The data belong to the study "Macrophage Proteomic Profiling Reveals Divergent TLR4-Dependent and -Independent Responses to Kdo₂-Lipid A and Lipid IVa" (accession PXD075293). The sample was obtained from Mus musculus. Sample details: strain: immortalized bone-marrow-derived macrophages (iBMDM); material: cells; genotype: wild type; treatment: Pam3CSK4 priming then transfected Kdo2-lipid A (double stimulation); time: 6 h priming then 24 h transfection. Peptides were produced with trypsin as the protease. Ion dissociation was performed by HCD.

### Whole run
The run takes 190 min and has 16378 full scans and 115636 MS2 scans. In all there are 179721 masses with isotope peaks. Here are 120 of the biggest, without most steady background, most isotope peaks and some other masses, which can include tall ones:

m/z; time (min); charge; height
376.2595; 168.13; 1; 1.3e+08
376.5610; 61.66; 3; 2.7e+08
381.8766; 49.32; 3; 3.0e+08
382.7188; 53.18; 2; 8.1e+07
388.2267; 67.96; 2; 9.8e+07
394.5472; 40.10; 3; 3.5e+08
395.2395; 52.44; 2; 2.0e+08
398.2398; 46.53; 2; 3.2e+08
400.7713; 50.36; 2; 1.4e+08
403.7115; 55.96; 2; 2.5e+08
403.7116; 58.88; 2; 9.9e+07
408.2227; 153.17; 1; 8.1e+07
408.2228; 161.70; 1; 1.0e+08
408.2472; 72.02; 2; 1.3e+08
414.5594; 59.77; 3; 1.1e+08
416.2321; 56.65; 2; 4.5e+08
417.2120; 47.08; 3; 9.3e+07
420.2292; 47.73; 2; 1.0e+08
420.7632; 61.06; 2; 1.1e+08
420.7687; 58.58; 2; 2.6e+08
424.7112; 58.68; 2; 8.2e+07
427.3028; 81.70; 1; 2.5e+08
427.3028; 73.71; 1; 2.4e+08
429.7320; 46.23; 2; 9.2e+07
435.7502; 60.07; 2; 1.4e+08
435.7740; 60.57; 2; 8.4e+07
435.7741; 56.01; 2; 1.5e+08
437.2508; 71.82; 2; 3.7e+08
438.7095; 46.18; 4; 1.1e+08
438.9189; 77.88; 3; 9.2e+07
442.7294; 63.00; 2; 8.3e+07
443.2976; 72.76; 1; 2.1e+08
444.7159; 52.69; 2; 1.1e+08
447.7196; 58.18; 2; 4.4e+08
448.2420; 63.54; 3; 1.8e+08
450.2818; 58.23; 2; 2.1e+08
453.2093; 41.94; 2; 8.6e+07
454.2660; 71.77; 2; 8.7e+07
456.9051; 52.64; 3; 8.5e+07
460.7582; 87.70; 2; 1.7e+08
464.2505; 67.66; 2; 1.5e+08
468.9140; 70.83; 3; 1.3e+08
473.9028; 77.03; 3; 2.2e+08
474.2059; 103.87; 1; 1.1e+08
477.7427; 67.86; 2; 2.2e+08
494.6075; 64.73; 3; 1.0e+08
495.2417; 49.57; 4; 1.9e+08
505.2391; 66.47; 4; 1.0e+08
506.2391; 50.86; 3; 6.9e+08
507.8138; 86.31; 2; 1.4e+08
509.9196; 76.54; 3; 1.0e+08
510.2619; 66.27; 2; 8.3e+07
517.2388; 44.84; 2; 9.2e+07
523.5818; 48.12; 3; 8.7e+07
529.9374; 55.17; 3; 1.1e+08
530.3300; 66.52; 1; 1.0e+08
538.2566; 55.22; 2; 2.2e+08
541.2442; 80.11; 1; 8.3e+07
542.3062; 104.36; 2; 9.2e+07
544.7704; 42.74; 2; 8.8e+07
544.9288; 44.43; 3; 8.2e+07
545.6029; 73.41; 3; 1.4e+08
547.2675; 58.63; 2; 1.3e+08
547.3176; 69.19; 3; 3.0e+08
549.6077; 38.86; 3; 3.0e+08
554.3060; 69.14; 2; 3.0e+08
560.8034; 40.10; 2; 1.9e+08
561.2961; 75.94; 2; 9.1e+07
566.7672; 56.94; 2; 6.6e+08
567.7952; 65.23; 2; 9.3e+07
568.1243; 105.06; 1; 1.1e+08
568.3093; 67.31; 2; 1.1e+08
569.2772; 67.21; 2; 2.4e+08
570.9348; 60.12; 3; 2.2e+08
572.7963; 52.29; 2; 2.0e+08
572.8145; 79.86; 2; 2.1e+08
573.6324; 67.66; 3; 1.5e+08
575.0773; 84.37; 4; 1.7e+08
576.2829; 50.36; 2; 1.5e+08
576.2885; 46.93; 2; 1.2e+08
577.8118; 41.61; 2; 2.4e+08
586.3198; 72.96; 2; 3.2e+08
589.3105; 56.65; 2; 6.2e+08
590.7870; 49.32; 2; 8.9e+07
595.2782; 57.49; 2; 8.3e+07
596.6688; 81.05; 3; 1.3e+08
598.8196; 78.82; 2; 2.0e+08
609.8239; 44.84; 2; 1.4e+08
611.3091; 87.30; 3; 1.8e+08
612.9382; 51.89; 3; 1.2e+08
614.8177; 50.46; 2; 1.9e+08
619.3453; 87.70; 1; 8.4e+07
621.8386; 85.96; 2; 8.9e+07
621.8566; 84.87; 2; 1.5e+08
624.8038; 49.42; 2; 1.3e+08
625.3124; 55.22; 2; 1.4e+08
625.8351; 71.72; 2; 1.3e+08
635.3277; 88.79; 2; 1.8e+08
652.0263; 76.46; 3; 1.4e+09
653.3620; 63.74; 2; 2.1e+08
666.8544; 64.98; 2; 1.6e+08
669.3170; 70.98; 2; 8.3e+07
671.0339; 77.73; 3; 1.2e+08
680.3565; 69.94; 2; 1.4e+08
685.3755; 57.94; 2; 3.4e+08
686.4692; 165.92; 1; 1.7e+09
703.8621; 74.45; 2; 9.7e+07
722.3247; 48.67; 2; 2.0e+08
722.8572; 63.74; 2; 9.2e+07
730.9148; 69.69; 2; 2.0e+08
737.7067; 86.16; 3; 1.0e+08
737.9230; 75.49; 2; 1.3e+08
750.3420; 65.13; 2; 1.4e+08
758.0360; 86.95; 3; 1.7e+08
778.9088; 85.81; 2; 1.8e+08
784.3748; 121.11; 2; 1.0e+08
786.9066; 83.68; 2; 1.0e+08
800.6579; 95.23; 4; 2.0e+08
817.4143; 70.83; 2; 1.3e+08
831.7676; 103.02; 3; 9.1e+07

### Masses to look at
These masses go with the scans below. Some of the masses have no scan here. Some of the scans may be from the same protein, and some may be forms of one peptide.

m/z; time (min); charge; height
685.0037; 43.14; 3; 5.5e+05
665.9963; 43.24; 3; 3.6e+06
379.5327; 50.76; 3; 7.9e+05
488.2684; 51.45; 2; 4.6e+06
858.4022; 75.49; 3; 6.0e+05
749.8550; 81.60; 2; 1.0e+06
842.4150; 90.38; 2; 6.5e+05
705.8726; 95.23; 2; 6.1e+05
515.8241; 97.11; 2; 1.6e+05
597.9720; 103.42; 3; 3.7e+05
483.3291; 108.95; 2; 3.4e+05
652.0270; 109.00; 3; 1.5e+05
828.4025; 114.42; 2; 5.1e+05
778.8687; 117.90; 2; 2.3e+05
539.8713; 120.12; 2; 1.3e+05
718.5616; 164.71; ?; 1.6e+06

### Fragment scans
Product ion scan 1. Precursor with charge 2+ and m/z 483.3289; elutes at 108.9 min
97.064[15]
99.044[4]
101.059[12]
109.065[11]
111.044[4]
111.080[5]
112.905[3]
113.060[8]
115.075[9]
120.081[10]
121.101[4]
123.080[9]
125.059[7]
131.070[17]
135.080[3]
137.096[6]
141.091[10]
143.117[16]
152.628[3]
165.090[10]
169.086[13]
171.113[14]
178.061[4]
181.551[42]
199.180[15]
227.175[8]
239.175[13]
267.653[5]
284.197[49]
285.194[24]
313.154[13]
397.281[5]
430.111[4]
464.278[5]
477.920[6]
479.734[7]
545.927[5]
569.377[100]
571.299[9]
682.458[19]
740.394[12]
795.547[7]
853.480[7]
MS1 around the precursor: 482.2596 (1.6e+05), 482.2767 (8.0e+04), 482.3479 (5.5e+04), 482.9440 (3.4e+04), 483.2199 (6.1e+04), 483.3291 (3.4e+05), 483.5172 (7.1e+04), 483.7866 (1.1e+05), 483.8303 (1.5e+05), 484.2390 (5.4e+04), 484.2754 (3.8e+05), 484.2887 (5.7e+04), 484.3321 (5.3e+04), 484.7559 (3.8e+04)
Explained peaks: 143.12 (a2), 171.11 (b2), 199.18 (internal LL-CO), 227.18 (internal LL), 284.20 (b3), 285.19 (y5^2+), 397.28 (b4), 569.38 (y5), 682.46 (y6), 795.55 (y7)
Best candidate: GLLLPLLAR
Confidence in the match: 0.35
Alternative assignments: nothing close
From: Importin-4 (Ipo4, Q8VI75), if the peptide is right

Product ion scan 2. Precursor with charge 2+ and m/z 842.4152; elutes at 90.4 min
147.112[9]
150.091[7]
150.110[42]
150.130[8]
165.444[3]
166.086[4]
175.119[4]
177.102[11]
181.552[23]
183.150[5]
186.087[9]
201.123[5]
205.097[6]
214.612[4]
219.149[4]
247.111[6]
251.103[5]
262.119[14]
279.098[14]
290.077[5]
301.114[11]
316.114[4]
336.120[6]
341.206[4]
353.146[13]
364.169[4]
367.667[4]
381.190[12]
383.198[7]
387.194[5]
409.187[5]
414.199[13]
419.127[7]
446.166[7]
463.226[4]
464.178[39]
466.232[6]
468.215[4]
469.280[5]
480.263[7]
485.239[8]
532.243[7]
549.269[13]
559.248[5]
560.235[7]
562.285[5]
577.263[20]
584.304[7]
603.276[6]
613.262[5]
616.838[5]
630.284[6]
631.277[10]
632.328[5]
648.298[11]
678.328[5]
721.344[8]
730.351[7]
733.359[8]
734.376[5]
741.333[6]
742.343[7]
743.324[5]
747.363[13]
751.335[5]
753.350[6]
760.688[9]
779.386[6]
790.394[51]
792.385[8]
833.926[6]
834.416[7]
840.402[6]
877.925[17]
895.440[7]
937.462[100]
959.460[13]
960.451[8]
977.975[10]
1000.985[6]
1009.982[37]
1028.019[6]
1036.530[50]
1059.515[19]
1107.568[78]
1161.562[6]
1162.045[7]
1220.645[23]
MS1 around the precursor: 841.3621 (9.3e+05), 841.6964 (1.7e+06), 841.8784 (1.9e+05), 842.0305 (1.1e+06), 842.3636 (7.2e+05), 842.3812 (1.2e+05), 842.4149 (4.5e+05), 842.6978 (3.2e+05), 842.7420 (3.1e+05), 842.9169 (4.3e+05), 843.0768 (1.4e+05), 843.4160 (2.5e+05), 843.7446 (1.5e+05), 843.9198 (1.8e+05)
Explained peaks: 147.11 (y1), 177.10 (internal FG-CO), 186.09 (internal GQ), 205.10 (internal FG), 251.10 (a2), 279.10 (b2), 301.11 (internal DGQ), 336.12 (b3), 414.20 (internal DGQI), 446.17 (b4-H2O), 464.18 (b4), 549.27 (a5), 559.25 (b5-H2O), 560.24 (b5-NH3), 577.26 (b5), 630.28 (b6-H2O), 631.28 (b6-NH3), 632.33 (y5), 648.30 (b6), 747.36 (b7), 790.39 (y7), 937.46 (y8), 1036.53 (y9), 1107.57 (y10), 1220.65 (y11)
Best candidate: YDGQIAVFGTDLQEK
Confidence in the match: 0.99
Alternative assignments: nothing close
From: Ubiquitin-like modifier-activating enzyme 7 (Uba7, Q9DBK7)

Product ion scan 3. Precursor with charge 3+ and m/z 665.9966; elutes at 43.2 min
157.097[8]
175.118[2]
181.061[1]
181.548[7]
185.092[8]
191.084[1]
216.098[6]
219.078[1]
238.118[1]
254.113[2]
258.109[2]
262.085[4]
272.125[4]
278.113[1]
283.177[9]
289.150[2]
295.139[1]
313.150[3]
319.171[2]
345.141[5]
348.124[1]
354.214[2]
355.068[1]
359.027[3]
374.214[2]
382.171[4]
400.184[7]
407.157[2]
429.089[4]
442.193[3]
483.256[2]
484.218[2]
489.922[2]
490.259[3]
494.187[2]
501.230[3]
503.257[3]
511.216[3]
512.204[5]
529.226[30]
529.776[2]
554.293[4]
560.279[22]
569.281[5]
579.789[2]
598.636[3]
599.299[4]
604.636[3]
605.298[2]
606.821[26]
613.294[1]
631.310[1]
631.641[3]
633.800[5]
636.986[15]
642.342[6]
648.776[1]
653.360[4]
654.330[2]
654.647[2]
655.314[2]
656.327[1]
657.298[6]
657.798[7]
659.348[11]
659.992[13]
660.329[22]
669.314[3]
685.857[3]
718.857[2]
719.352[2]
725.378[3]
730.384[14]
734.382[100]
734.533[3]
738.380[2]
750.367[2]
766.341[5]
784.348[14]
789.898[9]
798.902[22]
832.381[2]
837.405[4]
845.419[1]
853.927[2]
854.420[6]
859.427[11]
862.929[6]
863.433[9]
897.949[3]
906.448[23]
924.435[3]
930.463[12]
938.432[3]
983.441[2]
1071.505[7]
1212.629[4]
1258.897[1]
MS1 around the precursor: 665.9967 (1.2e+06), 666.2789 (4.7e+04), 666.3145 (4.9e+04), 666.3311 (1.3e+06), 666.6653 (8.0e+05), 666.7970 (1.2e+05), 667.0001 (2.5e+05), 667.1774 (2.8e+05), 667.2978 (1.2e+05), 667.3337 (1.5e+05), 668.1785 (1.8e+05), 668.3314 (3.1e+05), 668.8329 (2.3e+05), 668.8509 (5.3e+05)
Explained peaks: 157.10 (a2), 175.12 (y1), 185.09 (b2), 216.10 (internal SQ), 254.11 (b3-H2O), 258.11 (internal QE), 272.13 (b3), 283.18 (internal PGK), 295.14 (internal PSQ-H2O), 313.15 (internal PSQ), 345.14 (internal SQE), 354.21 (internal APGK), 374.21 (y3), 382.17 (b4-H2O), 400.18 (b4), 442.19 (internal PSQE), 483.26 (internal PGKAE), 501.23 (a5), 503.26 (y4), 511.22 (b5-H2O), 512.20 (b5-NH3), 529.23 (b5), 529.78 (y10^2+), 554.29 (internal PGKAEA), 560.28 (y5), 569.28 (b12^2+), 604.64 (y18^3+), 606.82 (y12^2+), 633.80 (b13^2+), 636.99 (y19^3+), 642.34 (y13^2+), 659.35 (y6), 659.99 (precursor-H2O^3+), 660.33 (precursor-NH3^3+), 669.31 (b14^2+), 685.86 (y14^2+), 718.86 (b15^2+), 719.35 (b15^2+ M+1), 725.38 (y15-H2O^2+), 730.38 (y7), 734.38 (y15^2+), 766.34 (b8-H2O), 784.35 (b8), 789.90 (y16-H2O^2+), 798.90 (y16^2+), 853.93 (y17-H2O^2+), 854.42 (y17-NH3^2+), 859.43 (y8), 862.93 (y17^2+), 863.43 (y17^2+ M+1), 906.45 (y18^2+), 930.46 (y9), 938.43 (b10), 1212.63 (y12)
Best candidate: SPSQEPSAPGKAEAVGEQAR
Confidence in the match: 0.99
Alternative assignments: nothing close
From: Eukaryotic translation initiation factor 3 subunit B (Eif3b, Q8JZQ9)

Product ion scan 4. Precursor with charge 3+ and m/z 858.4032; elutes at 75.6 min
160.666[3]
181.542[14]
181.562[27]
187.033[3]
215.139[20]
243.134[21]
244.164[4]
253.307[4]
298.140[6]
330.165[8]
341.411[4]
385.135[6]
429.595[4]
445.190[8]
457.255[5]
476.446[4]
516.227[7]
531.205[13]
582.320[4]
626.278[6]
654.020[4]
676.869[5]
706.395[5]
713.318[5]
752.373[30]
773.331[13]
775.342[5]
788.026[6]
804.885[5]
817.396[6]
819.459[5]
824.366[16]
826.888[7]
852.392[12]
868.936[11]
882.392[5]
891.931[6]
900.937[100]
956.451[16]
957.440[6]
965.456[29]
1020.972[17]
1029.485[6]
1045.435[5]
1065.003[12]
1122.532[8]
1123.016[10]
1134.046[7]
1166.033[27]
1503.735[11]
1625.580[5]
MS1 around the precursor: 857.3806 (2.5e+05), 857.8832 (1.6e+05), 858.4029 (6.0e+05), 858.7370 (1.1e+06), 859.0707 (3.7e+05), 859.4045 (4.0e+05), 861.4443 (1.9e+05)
Explained peaks: 215.14 (a2), 243.13 (b2), 298.14 (internal EPA), 330.17 (b3), 445.19 (b4), 516.23 (b5), 626.28 (b6-H2O), 706.40 (y6), 752.37 (y13^2+), 773.33 (b7), 852.39 (precursor-H2O^3+), 868.94 (y16-CH4SO^2+), 891.93 (y16-H2O^2+), 900.94 (y16^2+), 956.45 (y17-H2O^2+), 965.46 (y17^2+), 1020.97 (y18-NH3^2+), 1029.49 (y18^2+), 1065.00 (y19^2+), 1122.53 (y20^2+), 1166.03 (y21^2+), 1503.74 (y13)
Best candidate: IESDAQEPAEPEDDLDIM[Oxidation]LGNKK
Confidence in the match: 0.90
Alternative assignments: nothing close
From: Eukaryotic translation initiation factor 2 subunit 2 (Eif2s2, Q99L45)

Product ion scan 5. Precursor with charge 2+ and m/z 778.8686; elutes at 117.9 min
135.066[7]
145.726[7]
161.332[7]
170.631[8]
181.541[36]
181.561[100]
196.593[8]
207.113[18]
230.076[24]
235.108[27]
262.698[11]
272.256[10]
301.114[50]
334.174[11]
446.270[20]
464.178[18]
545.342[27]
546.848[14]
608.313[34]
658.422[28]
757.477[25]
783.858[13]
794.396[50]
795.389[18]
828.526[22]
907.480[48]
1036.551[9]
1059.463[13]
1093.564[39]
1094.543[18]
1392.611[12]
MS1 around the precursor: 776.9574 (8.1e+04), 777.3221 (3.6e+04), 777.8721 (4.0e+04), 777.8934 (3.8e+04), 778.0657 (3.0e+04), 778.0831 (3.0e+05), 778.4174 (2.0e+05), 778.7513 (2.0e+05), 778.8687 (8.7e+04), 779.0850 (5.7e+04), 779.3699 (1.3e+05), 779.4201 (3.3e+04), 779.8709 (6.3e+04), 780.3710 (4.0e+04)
Explained peaks: 230.08 (b2), 301.11 (b3), 464.18 (b4), 608.31 (y5), 794.40 (y6), 907.48 (y7), 1093.56 (y8)
Best candidate: DNAYWLWTFQGR
Confidence in the match: 0.99
Alternative assignments: nothing close
From: Eukaryotic translation initiation factor 3 subunit B (Eif3b, Q8JZQ9)

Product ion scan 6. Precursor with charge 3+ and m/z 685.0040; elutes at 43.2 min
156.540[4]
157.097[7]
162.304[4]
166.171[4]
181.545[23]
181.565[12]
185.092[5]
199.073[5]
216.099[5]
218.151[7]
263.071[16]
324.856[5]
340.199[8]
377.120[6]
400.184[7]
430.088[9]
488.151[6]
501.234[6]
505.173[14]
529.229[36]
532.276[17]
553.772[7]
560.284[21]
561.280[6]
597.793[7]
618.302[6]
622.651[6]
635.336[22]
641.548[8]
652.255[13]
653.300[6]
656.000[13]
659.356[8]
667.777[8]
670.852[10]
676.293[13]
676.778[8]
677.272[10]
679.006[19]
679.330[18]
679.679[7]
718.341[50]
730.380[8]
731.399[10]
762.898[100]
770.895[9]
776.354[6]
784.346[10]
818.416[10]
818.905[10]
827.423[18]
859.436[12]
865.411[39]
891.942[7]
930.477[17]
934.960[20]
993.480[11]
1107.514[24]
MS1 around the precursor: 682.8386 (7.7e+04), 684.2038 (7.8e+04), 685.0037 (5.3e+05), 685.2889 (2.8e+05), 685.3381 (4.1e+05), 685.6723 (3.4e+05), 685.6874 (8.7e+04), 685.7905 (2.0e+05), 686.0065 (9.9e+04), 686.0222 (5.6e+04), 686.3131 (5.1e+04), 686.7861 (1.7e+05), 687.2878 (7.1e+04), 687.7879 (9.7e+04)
Relative to scan 3, this peptide measures about 57.02 Da heavier. The peaks in common include that scan's b4, b5, b8, y5, y6, y7, y8 and y9. Moved by the same mass, divided by the ion's charge: scan 3's b12^2+ to 597.79, y12^2+ to 635.34, y13^2+ to 670.85, y15^2+ to 762.90, y16^2+ to 827.42.
Explained peaks: 157.10 (a2), 185.09 (b2), 216.10 (internal SQ), 340.20 (internal PGK[Carbamidomethyl]), 400.18 (b4), 501.23 (a5), 529.23 (b5), 553.77 (b11-NH3^2+), 560.28 (y5), 597.79 (b12^2+), 635.34 (y12^2+), 653.30 (b13-H2O^2+), 656.00 (y19^3+), 659.36 (y6), 670.85 (y13^2+), 679.01 (precursor-H2O^3+), 679.33 (precursor-NH3^3+), 730.38 (y7), 762.90 (y15^2+), 784.35 (b8), 818.42 (y16-H2O^2+), 818.91 (y16-NH3^2+), 827.42 (y16^2+), 859.44 (y8), 930.48 (y9), 934.96 (y18^2+)
Best candidate: SPSQEPSAPGK[Carbamidomethyl]AEAVGEQAR
Confidence in the match: 0.70
Alternative assignments: nothing close
From: Eukaryotic translation initiation factor 3 subunit B (Eif3b, Q8JZQ9), if the peptide is right

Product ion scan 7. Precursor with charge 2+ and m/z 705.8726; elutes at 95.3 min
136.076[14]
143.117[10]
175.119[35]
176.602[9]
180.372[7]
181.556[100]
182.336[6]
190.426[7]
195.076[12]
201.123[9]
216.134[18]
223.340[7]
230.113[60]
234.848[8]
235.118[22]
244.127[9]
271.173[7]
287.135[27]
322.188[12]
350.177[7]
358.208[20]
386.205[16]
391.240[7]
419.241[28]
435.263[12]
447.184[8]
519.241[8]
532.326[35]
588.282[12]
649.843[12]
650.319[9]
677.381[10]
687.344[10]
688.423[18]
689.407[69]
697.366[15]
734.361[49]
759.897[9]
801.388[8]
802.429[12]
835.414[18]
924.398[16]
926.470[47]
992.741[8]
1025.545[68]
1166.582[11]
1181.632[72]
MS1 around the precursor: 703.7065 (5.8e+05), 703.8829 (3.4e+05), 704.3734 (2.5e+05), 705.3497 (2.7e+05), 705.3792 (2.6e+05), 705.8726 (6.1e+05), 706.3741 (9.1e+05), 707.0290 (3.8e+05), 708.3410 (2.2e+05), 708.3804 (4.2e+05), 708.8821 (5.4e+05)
Explained peaks: 175.12 (y1), 230.11 (b2), 287.14 (b3), 322.19 (y2), 358.21 (a4), 386.21 (b4), 435.26 (y3), 697.37 (precursor-NH3^2+), 926.47 (y7), 1025.55 (y8), 1181.63 (y10)
Best candidate: TQGVVTNFEIFR
Confidence in the match: 0.99
Alternative assignments: nothing close
From: Eukaryotic translation initiation factor 3 subunit B (Eif3b, Q8JZQ9)

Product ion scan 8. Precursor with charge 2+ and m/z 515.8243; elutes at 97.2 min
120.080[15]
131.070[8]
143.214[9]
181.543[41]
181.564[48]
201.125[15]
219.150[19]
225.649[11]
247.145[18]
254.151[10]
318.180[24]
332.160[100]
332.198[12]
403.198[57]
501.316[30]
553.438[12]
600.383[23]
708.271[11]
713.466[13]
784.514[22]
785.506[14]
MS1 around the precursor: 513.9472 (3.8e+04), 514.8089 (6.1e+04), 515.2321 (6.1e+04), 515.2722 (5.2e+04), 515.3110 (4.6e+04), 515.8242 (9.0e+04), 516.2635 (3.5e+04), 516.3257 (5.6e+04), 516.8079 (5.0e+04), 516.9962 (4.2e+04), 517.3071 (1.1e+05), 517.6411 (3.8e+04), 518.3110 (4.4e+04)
Explained peaks: 120.08 (Imm-F), 219.15 (a2), 247.15 (b2), 318.18 (b3), 332.20 (internal FAL), 501.32 (y5), 600.38 (y6), 713.47 (y7), 784.51 (y8)
Best candidate: VFALVGLGVR
Confidence in the match: 0.90
Alternative assignments: nothing close
From: Ubiquitin-like modifier-activating enzyme 7 (Uba7, Q9DBK7)

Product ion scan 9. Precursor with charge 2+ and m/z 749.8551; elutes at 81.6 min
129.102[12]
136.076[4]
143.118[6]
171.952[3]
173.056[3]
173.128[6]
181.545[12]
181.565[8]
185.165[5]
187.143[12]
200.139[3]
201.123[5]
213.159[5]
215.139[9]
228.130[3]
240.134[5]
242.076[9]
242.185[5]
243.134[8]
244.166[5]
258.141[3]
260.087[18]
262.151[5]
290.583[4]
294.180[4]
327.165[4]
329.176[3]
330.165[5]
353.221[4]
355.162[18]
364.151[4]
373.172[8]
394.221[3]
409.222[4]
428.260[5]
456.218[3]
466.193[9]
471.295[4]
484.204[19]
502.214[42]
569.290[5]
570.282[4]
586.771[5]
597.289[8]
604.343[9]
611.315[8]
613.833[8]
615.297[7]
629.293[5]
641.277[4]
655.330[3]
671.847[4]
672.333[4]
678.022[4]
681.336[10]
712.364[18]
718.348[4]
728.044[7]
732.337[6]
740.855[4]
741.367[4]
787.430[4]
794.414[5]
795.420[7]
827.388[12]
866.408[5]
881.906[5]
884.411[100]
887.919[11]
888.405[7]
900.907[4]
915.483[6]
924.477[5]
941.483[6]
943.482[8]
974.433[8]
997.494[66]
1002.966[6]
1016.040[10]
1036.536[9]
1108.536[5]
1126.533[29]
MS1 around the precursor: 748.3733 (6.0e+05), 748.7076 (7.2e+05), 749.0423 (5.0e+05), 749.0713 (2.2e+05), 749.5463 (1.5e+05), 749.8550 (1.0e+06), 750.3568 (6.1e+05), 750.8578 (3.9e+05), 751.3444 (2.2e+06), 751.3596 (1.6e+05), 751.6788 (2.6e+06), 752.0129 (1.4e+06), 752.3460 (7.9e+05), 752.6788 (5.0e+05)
Explained peaks: 173.06 (b2), 173.13 (internal SL-CO), 201.12 (internal SL), 215.14 (internal LE-CO), 242.08 (b3-H2O), 243.13 (internal LE), 260.09 (b3), 262.15 (y2), 330.17 (internal SLE), 355.16 (b4-H2O), 373.17 (b4), 409.22 (y3), 484.20 (b5-H2O), 502.21 (b5), 597.29 (b6-H2O), 611.32 (y5), 615.30 (b6), 712.36 (y6), 740.86 (precursor-H2O^2+), 827.39 (y7), 866.41 (y8-H2O), 884.41 (y8), 997.49 (y9), 1108.54 (y10-H2O), 1126.53 (y10)
Best candidate: DGSLEIGDTTTFSR
Confidence in the match: 0.99
Alternative assignments: nothing close
From: Ubiquitin-like modifier-activating enzyme 7 (Uba7, Q9DBK7)
Likely also present: LKTQPTDEEM[Oxidation]LFIYSHFK (3+, m/z 748.37): 242.19 (b2), 294.18 (y2), 471.30 (b4), 681.34 (y5), 794.41 (y6), 941.48 (y7)

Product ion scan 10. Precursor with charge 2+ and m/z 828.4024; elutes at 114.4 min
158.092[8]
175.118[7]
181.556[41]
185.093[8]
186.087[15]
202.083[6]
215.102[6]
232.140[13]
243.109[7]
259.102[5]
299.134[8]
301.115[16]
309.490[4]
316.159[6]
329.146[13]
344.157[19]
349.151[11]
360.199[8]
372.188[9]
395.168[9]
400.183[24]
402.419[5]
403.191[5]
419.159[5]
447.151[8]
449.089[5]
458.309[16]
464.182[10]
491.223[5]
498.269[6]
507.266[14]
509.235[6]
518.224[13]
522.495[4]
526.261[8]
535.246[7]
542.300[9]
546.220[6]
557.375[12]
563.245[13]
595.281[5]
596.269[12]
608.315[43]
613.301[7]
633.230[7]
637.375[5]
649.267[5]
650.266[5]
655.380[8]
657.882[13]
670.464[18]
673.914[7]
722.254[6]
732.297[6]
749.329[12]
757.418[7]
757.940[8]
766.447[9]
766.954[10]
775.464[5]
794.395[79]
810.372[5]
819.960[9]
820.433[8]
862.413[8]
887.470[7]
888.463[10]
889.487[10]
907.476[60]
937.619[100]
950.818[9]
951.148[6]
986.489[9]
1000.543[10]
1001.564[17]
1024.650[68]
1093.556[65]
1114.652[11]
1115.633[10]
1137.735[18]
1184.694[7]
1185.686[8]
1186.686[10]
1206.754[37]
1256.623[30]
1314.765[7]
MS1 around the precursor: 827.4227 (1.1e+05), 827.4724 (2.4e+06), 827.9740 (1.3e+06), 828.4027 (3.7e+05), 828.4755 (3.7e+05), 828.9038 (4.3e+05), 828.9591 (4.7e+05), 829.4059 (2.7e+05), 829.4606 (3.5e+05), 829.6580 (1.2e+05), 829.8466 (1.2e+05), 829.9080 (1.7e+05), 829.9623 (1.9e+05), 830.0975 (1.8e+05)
Compared with scan 5, this peptide measures about 99.07 Da heavier. Shared peaks include that scan's y5, y6, y7 and y8. Moved by the same mass: scan 5's b2 to 329.15 (b3 here), b3 to 400.18 (b4 here), b4 to 563.25 (b5 here).
Explained peaks: 158.09 (y1-NH3), 175.12 (y1), 215.10 (b2), 232.14 (y2), 301.12 (internal DNA), 329.15 (b3), 349.15 (internal NAY), 360.20 (y3), 372.19 (a4), 400.18 (b4), 507.27 (y4), 546.22 (b5-NH3), 563.25 (b5), 608.32 (y5), 732.30 (b6-NH3), 749.33 (b6), 794.40 (y6), 862.41 (b7), 907.48 (y7), 1093.56 (y8), 1256.62 (y9)
Best candidate: VDNAYWLWTFQGR
Confidence in the match: 0.99
Alternative assignments: nothing close
From: Eukaryotic translation initiation factor 3 subunit B (Eif3b, Q8JZQ9)

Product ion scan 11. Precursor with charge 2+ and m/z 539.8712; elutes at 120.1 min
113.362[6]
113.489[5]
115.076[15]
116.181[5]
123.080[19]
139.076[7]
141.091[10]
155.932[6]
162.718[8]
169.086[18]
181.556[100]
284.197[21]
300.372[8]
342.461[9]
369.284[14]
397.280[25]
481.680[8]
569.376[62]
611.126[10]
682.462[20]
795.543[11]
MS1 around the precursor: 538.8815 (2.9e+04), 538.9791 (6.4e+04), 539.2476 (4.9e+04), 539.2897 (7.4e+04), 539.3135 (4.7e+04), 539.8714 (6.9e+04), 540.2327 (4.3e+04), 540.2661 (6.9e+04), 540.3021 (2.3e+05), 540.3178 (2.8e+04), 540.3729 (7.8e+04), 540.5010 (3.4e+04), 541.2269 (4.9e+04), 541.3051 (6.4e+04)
Explained peaks: 284.20 (b3), 369.28 (a4), 397.28 (b4), 569.38 (y5), 682.46 (y6), 795.54 (y7)
Best candidate: LGLLLPLLAR
Confidence in the match: 0.85
Alternative assignments: nothing close
From: Importin-4 (Ipo4, Q8VI75)

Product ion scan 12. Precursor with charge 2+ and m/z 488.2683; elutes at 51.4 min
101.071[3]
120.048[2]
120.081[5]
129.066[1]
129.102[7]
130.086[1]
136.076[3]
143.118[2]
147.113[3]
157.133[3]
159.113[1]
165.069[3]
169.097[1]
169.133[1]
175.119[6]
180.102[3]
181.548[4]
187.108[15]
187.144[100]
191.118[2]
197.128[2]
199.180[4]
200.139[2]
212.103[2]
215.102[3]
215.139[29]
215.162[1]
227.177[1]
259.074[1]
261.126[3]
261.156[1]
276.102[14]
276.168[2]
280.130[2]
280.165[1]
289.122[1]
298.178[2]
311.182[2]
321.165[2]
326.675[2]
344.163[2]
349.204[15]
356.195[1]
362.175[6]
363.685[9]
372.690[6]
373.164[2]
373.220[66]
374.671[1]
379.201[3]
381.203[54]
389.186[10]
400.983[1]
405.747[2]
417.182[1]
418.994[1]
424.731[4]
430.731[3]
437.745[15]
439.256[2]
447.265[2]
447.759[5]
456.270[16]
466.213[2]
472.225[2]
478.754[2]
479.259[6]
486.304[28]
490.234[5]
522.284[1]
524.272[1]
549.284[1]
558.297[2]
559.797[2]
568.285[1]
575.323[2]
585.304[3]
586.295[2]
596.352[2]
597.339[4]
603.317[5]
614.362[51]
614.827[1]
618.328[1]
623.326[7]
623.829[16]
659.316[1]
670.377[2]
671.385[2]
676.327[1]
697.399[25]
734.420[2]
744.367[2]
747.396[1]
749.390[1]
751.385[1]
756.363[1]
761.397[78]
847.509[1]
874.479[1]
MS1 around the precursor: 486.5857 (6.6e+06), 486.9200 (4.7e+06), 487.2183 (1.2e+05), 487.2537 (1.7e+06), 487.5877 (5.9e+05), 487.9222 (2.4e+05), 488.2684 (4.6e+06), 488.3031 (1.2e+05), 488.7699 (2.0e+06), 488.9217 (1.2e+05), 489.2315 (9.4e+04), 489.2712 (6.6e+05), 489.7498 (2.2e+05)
Explained peaks: 101.07 (Imm-Q), 175.12 (y1), 187.14 (a2), 197.13 (b2-H2O), 215.14 (b2), 261.13 (internal LM[Oxidation]), 276.10 (internal M[Oxidation]Q), 276.17 (y2), 298.18 (b3-CH4SO), 344.16 (b3-H2O), 349.20 (y6-CH4SO^2+), 356.20 (y3-NH3), 362.18 (b3), 372.69 (y6-NH3^2+), 373.22 (y3), 381.20 (y6^2+), 389.19 (internal LM[Oxidation]Q), 405.75 (y7-CH4SO^2+), 437.75 (y7^2+), 456.27 (precursor-CH4SO^2+), 472.23 (b4-H2O), 479.26 (precursor-H2O^2+), 486.30 (y4), 490.23 (b4), 575.32 (a5), 585.30 (b5-H2O), 586.30 (b5-NH3), 596.35 (y5-H2O), 597.34 (y5-NH3), 603.32 (b5), 614.36 (y5), 697.40 (y6-CH4SO), 744.37 (y6-NH3), 761.40 (y6), 874.48 (y7)
Best candidate: TLM[Oxidation]QLPTR
Confidence in the match: 0.99
Alternative assignments: nothing close
From: Eukaryotic translation initiation factor 3 subunit B (Eif3b, Q8JZQ9)

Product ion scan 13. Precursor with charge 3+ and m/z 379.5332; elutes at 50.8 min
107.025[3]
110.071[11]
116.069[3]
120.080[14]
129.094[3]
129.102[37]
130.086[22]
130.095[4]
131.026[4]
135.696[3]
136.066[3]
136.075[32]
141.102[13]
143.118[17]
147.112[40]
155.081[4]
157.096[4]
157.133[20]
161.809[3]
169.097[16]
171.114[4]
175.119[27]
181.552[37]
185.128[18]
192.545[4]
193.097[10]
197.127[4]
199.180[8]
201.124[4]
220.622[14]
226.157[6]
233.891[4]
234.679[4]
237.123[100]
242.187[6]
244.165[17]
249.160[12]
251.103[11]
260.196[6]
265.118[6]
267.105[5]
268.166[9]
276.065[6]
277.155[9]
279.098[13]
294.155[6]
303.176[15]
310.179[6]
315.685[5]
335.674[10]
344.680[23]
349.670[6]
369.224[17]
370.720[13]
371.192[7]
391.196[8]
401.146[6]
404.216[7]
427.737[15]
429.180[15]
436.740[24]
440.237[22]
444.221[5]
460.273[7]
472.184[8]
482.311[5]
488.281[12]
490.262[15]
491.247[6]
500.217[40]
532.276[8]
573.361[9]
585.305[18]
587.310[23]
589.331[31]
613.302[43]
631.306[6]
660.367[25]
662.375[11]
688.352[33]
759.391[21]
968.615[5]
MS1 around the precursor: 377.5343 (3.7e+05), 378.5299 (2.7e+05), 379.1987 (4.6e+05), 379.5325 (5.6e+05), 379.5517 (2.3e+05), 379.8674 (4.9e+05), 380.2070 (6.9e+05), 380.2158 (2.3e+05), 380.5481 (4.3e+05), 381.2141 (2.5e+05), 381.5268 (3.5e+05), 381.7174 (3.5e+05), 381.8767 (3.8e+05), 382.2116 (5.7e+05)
Explained peaks: 110.07 (Imm-H), 120.08 (Imm-F), 136.08 (Imm-Y), 175.12 (y1), 220.62 (y3^2+), 237.12 (a2), 265.12 (b2), 294.16 (y4^2+), 303.18 (y2), 335.67 (y5-H2O^2+), 344.68 (y5^2+), 371.19 (y6-H2O^2+), 427.74 (y7-H2O^2+), 436.74 (y7^2+), 440.24 (y3), 532.28 (b5-H2O), 587.31 (y4), 688.35 (y5), 759.39 (y6)
Best candidate: TYLATFHQR
Confidence in the match: 0.99
Alternative assignments: nothing close
From: Eukaryotic translation initiation factor 3 subunit B (Eif3b, Q8JZQ9)

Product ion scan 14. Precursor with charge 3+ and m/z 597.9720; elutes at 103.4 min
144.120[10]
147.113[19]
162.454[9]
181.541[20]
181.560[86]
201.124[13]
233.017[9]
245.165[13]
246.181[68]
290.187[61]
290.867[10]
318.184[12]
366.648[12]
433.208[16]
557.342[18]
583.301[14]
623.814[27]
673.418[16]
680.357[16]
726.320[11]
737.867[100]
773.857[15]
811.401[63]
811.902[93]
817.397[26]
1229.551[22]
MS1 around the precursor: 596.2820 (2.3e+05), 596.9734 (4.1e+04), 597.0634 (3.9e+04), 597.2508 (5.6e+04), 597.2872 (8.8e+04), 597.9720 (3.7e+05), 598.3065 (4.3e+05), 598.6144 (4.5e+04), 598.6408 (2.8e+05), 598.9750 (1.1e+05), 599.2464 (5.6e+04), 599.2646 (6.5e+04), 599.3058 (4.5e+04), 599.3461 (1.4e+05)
Explained peaks: 147.11 (y1), 246.18 (y2), 290.19 (a2), 318.18 (b2), 433.21 (b3), 623.81 (y11^2+), 673.42 (y6), 680.36 (y12^2+), 737.87 (y13^2+), 773.86 (b13^2+), 811.40 (y14^2+), 811.90 (y14^2+ M+1)
Best candidate: [Carbamidomethyl]-IFDIDEAEEAIKDVK
Confidence in the match: 0.80
Alternative assignments: nothing close
From: Eukaryotic translation initiation factor 2 subunit 2 (Eif2s2, Q99L45), if the peptide is right

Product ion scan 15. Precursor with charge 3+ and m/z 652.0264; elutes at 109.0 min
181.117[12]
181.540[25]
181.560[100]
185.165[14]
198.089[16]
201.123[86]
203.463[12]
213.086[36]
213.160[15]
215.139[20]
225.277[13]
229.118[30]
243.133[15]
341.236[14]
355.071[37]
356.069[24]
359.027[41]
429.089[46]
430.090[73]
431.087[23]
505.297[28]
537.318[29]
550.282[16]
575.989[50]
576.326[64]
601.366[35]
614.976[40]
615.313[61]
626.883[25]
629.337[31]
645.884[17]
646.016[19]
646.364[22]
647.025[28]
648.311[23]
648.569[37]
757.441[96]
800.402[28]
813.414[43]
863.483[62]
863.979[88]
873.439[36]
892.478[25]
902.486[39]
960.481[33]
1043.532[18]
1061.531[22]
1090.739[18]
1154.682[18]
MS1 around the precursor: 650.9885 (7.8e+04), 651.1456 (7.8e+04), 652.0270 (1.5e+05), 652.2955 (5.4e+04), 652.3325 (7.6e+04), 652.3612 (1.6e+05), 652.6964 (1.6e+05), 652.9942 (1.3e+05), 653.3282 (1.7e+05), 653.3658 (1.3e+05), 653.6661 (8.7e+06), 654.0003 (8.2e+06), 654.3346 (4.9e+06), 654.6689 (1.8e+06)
Explained peaks: 201.12 (a2), 229.12 (b2), 575.99 (y15^3+), 576.33 (y15^3+ M+1), 629.34 (y5), 646.02 (precursor-H2O^3+), 757.44 (y13^2+), 863.48 (y15^2+), 863.98 (y15^2+ M+1), 1154.68 (y10)
Best candidate: DLPDPYVSVLLLPDKNR
Confidence in the match: 0.65
Alternative assignments: nothing close
From: Extended synaptotagmin-1 (Esyt1, Q3U7R1), if the peptide is right

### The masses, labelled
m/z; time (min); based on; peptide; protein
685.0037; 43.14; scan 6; SPSQEPSAPGK[Carbamidomethyl]AEAVGEQAR (uncertain); Eif3b, if the peptide is right
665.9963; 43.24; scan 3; SPSQEPSAPGKAEAVGEQAR; Eif3b
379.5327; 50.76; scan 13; TYLATFHQR; Eif3b
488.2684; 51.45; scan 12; TLM[Oxidation]QLPTR; Eif3b
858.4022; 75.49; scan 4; IESDAQEPAEPEDDLDIM[Oxidation]LGNKK; Eif2s2
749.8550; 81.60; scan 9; DGSLEIGDTTTFSR; Uba7
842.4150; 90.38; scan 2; YDGQIAVFGTDLQEK; Uba7
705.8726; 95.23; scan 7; TQGVVTNFEIFR; Eif3b
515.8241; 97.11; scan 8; VFALVGLGVR; Uba7
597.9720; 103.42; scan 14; [Carbamidomethyl]-IFDIDEAEEAIKDVK (uncertain); Eif2s2, if the peptide is right
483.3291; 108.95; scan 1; GLLLPLLAR (only a guess); Ipo4, if the peptide is right
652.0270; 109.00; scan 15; DLPDPYVSVLLLPDKNR (uncertain); Esyt1, if the peptide is right
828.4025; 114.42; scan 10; VDNAYWLWTFQGR; Eif3b
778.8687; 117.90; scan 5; DNAYWLWTFQGR; Eif3b
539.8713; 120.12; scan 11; LGLLLPLLAR; Ipo4
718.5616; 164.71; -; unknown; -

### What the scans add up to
- Scans 2, 8 and 9: 3 peptides of Ubiquitin-like modifier-activating enzyme 7 (Uba7, Q9DBK7). These scans cover residues 224-237, 402-416 and 437-446 of its 977 residues.
- Scans 3, 5, 7, 10, 12 and 13: 6 peptides of Eukaryotic translation initiation factor 3 subunit B (Eif3b, Q8JZQ9). These scans cover residues 88-107, 336-344, 483-490, 526-537 and 666-678 of its 803 residues. Scan 6 may belong here too.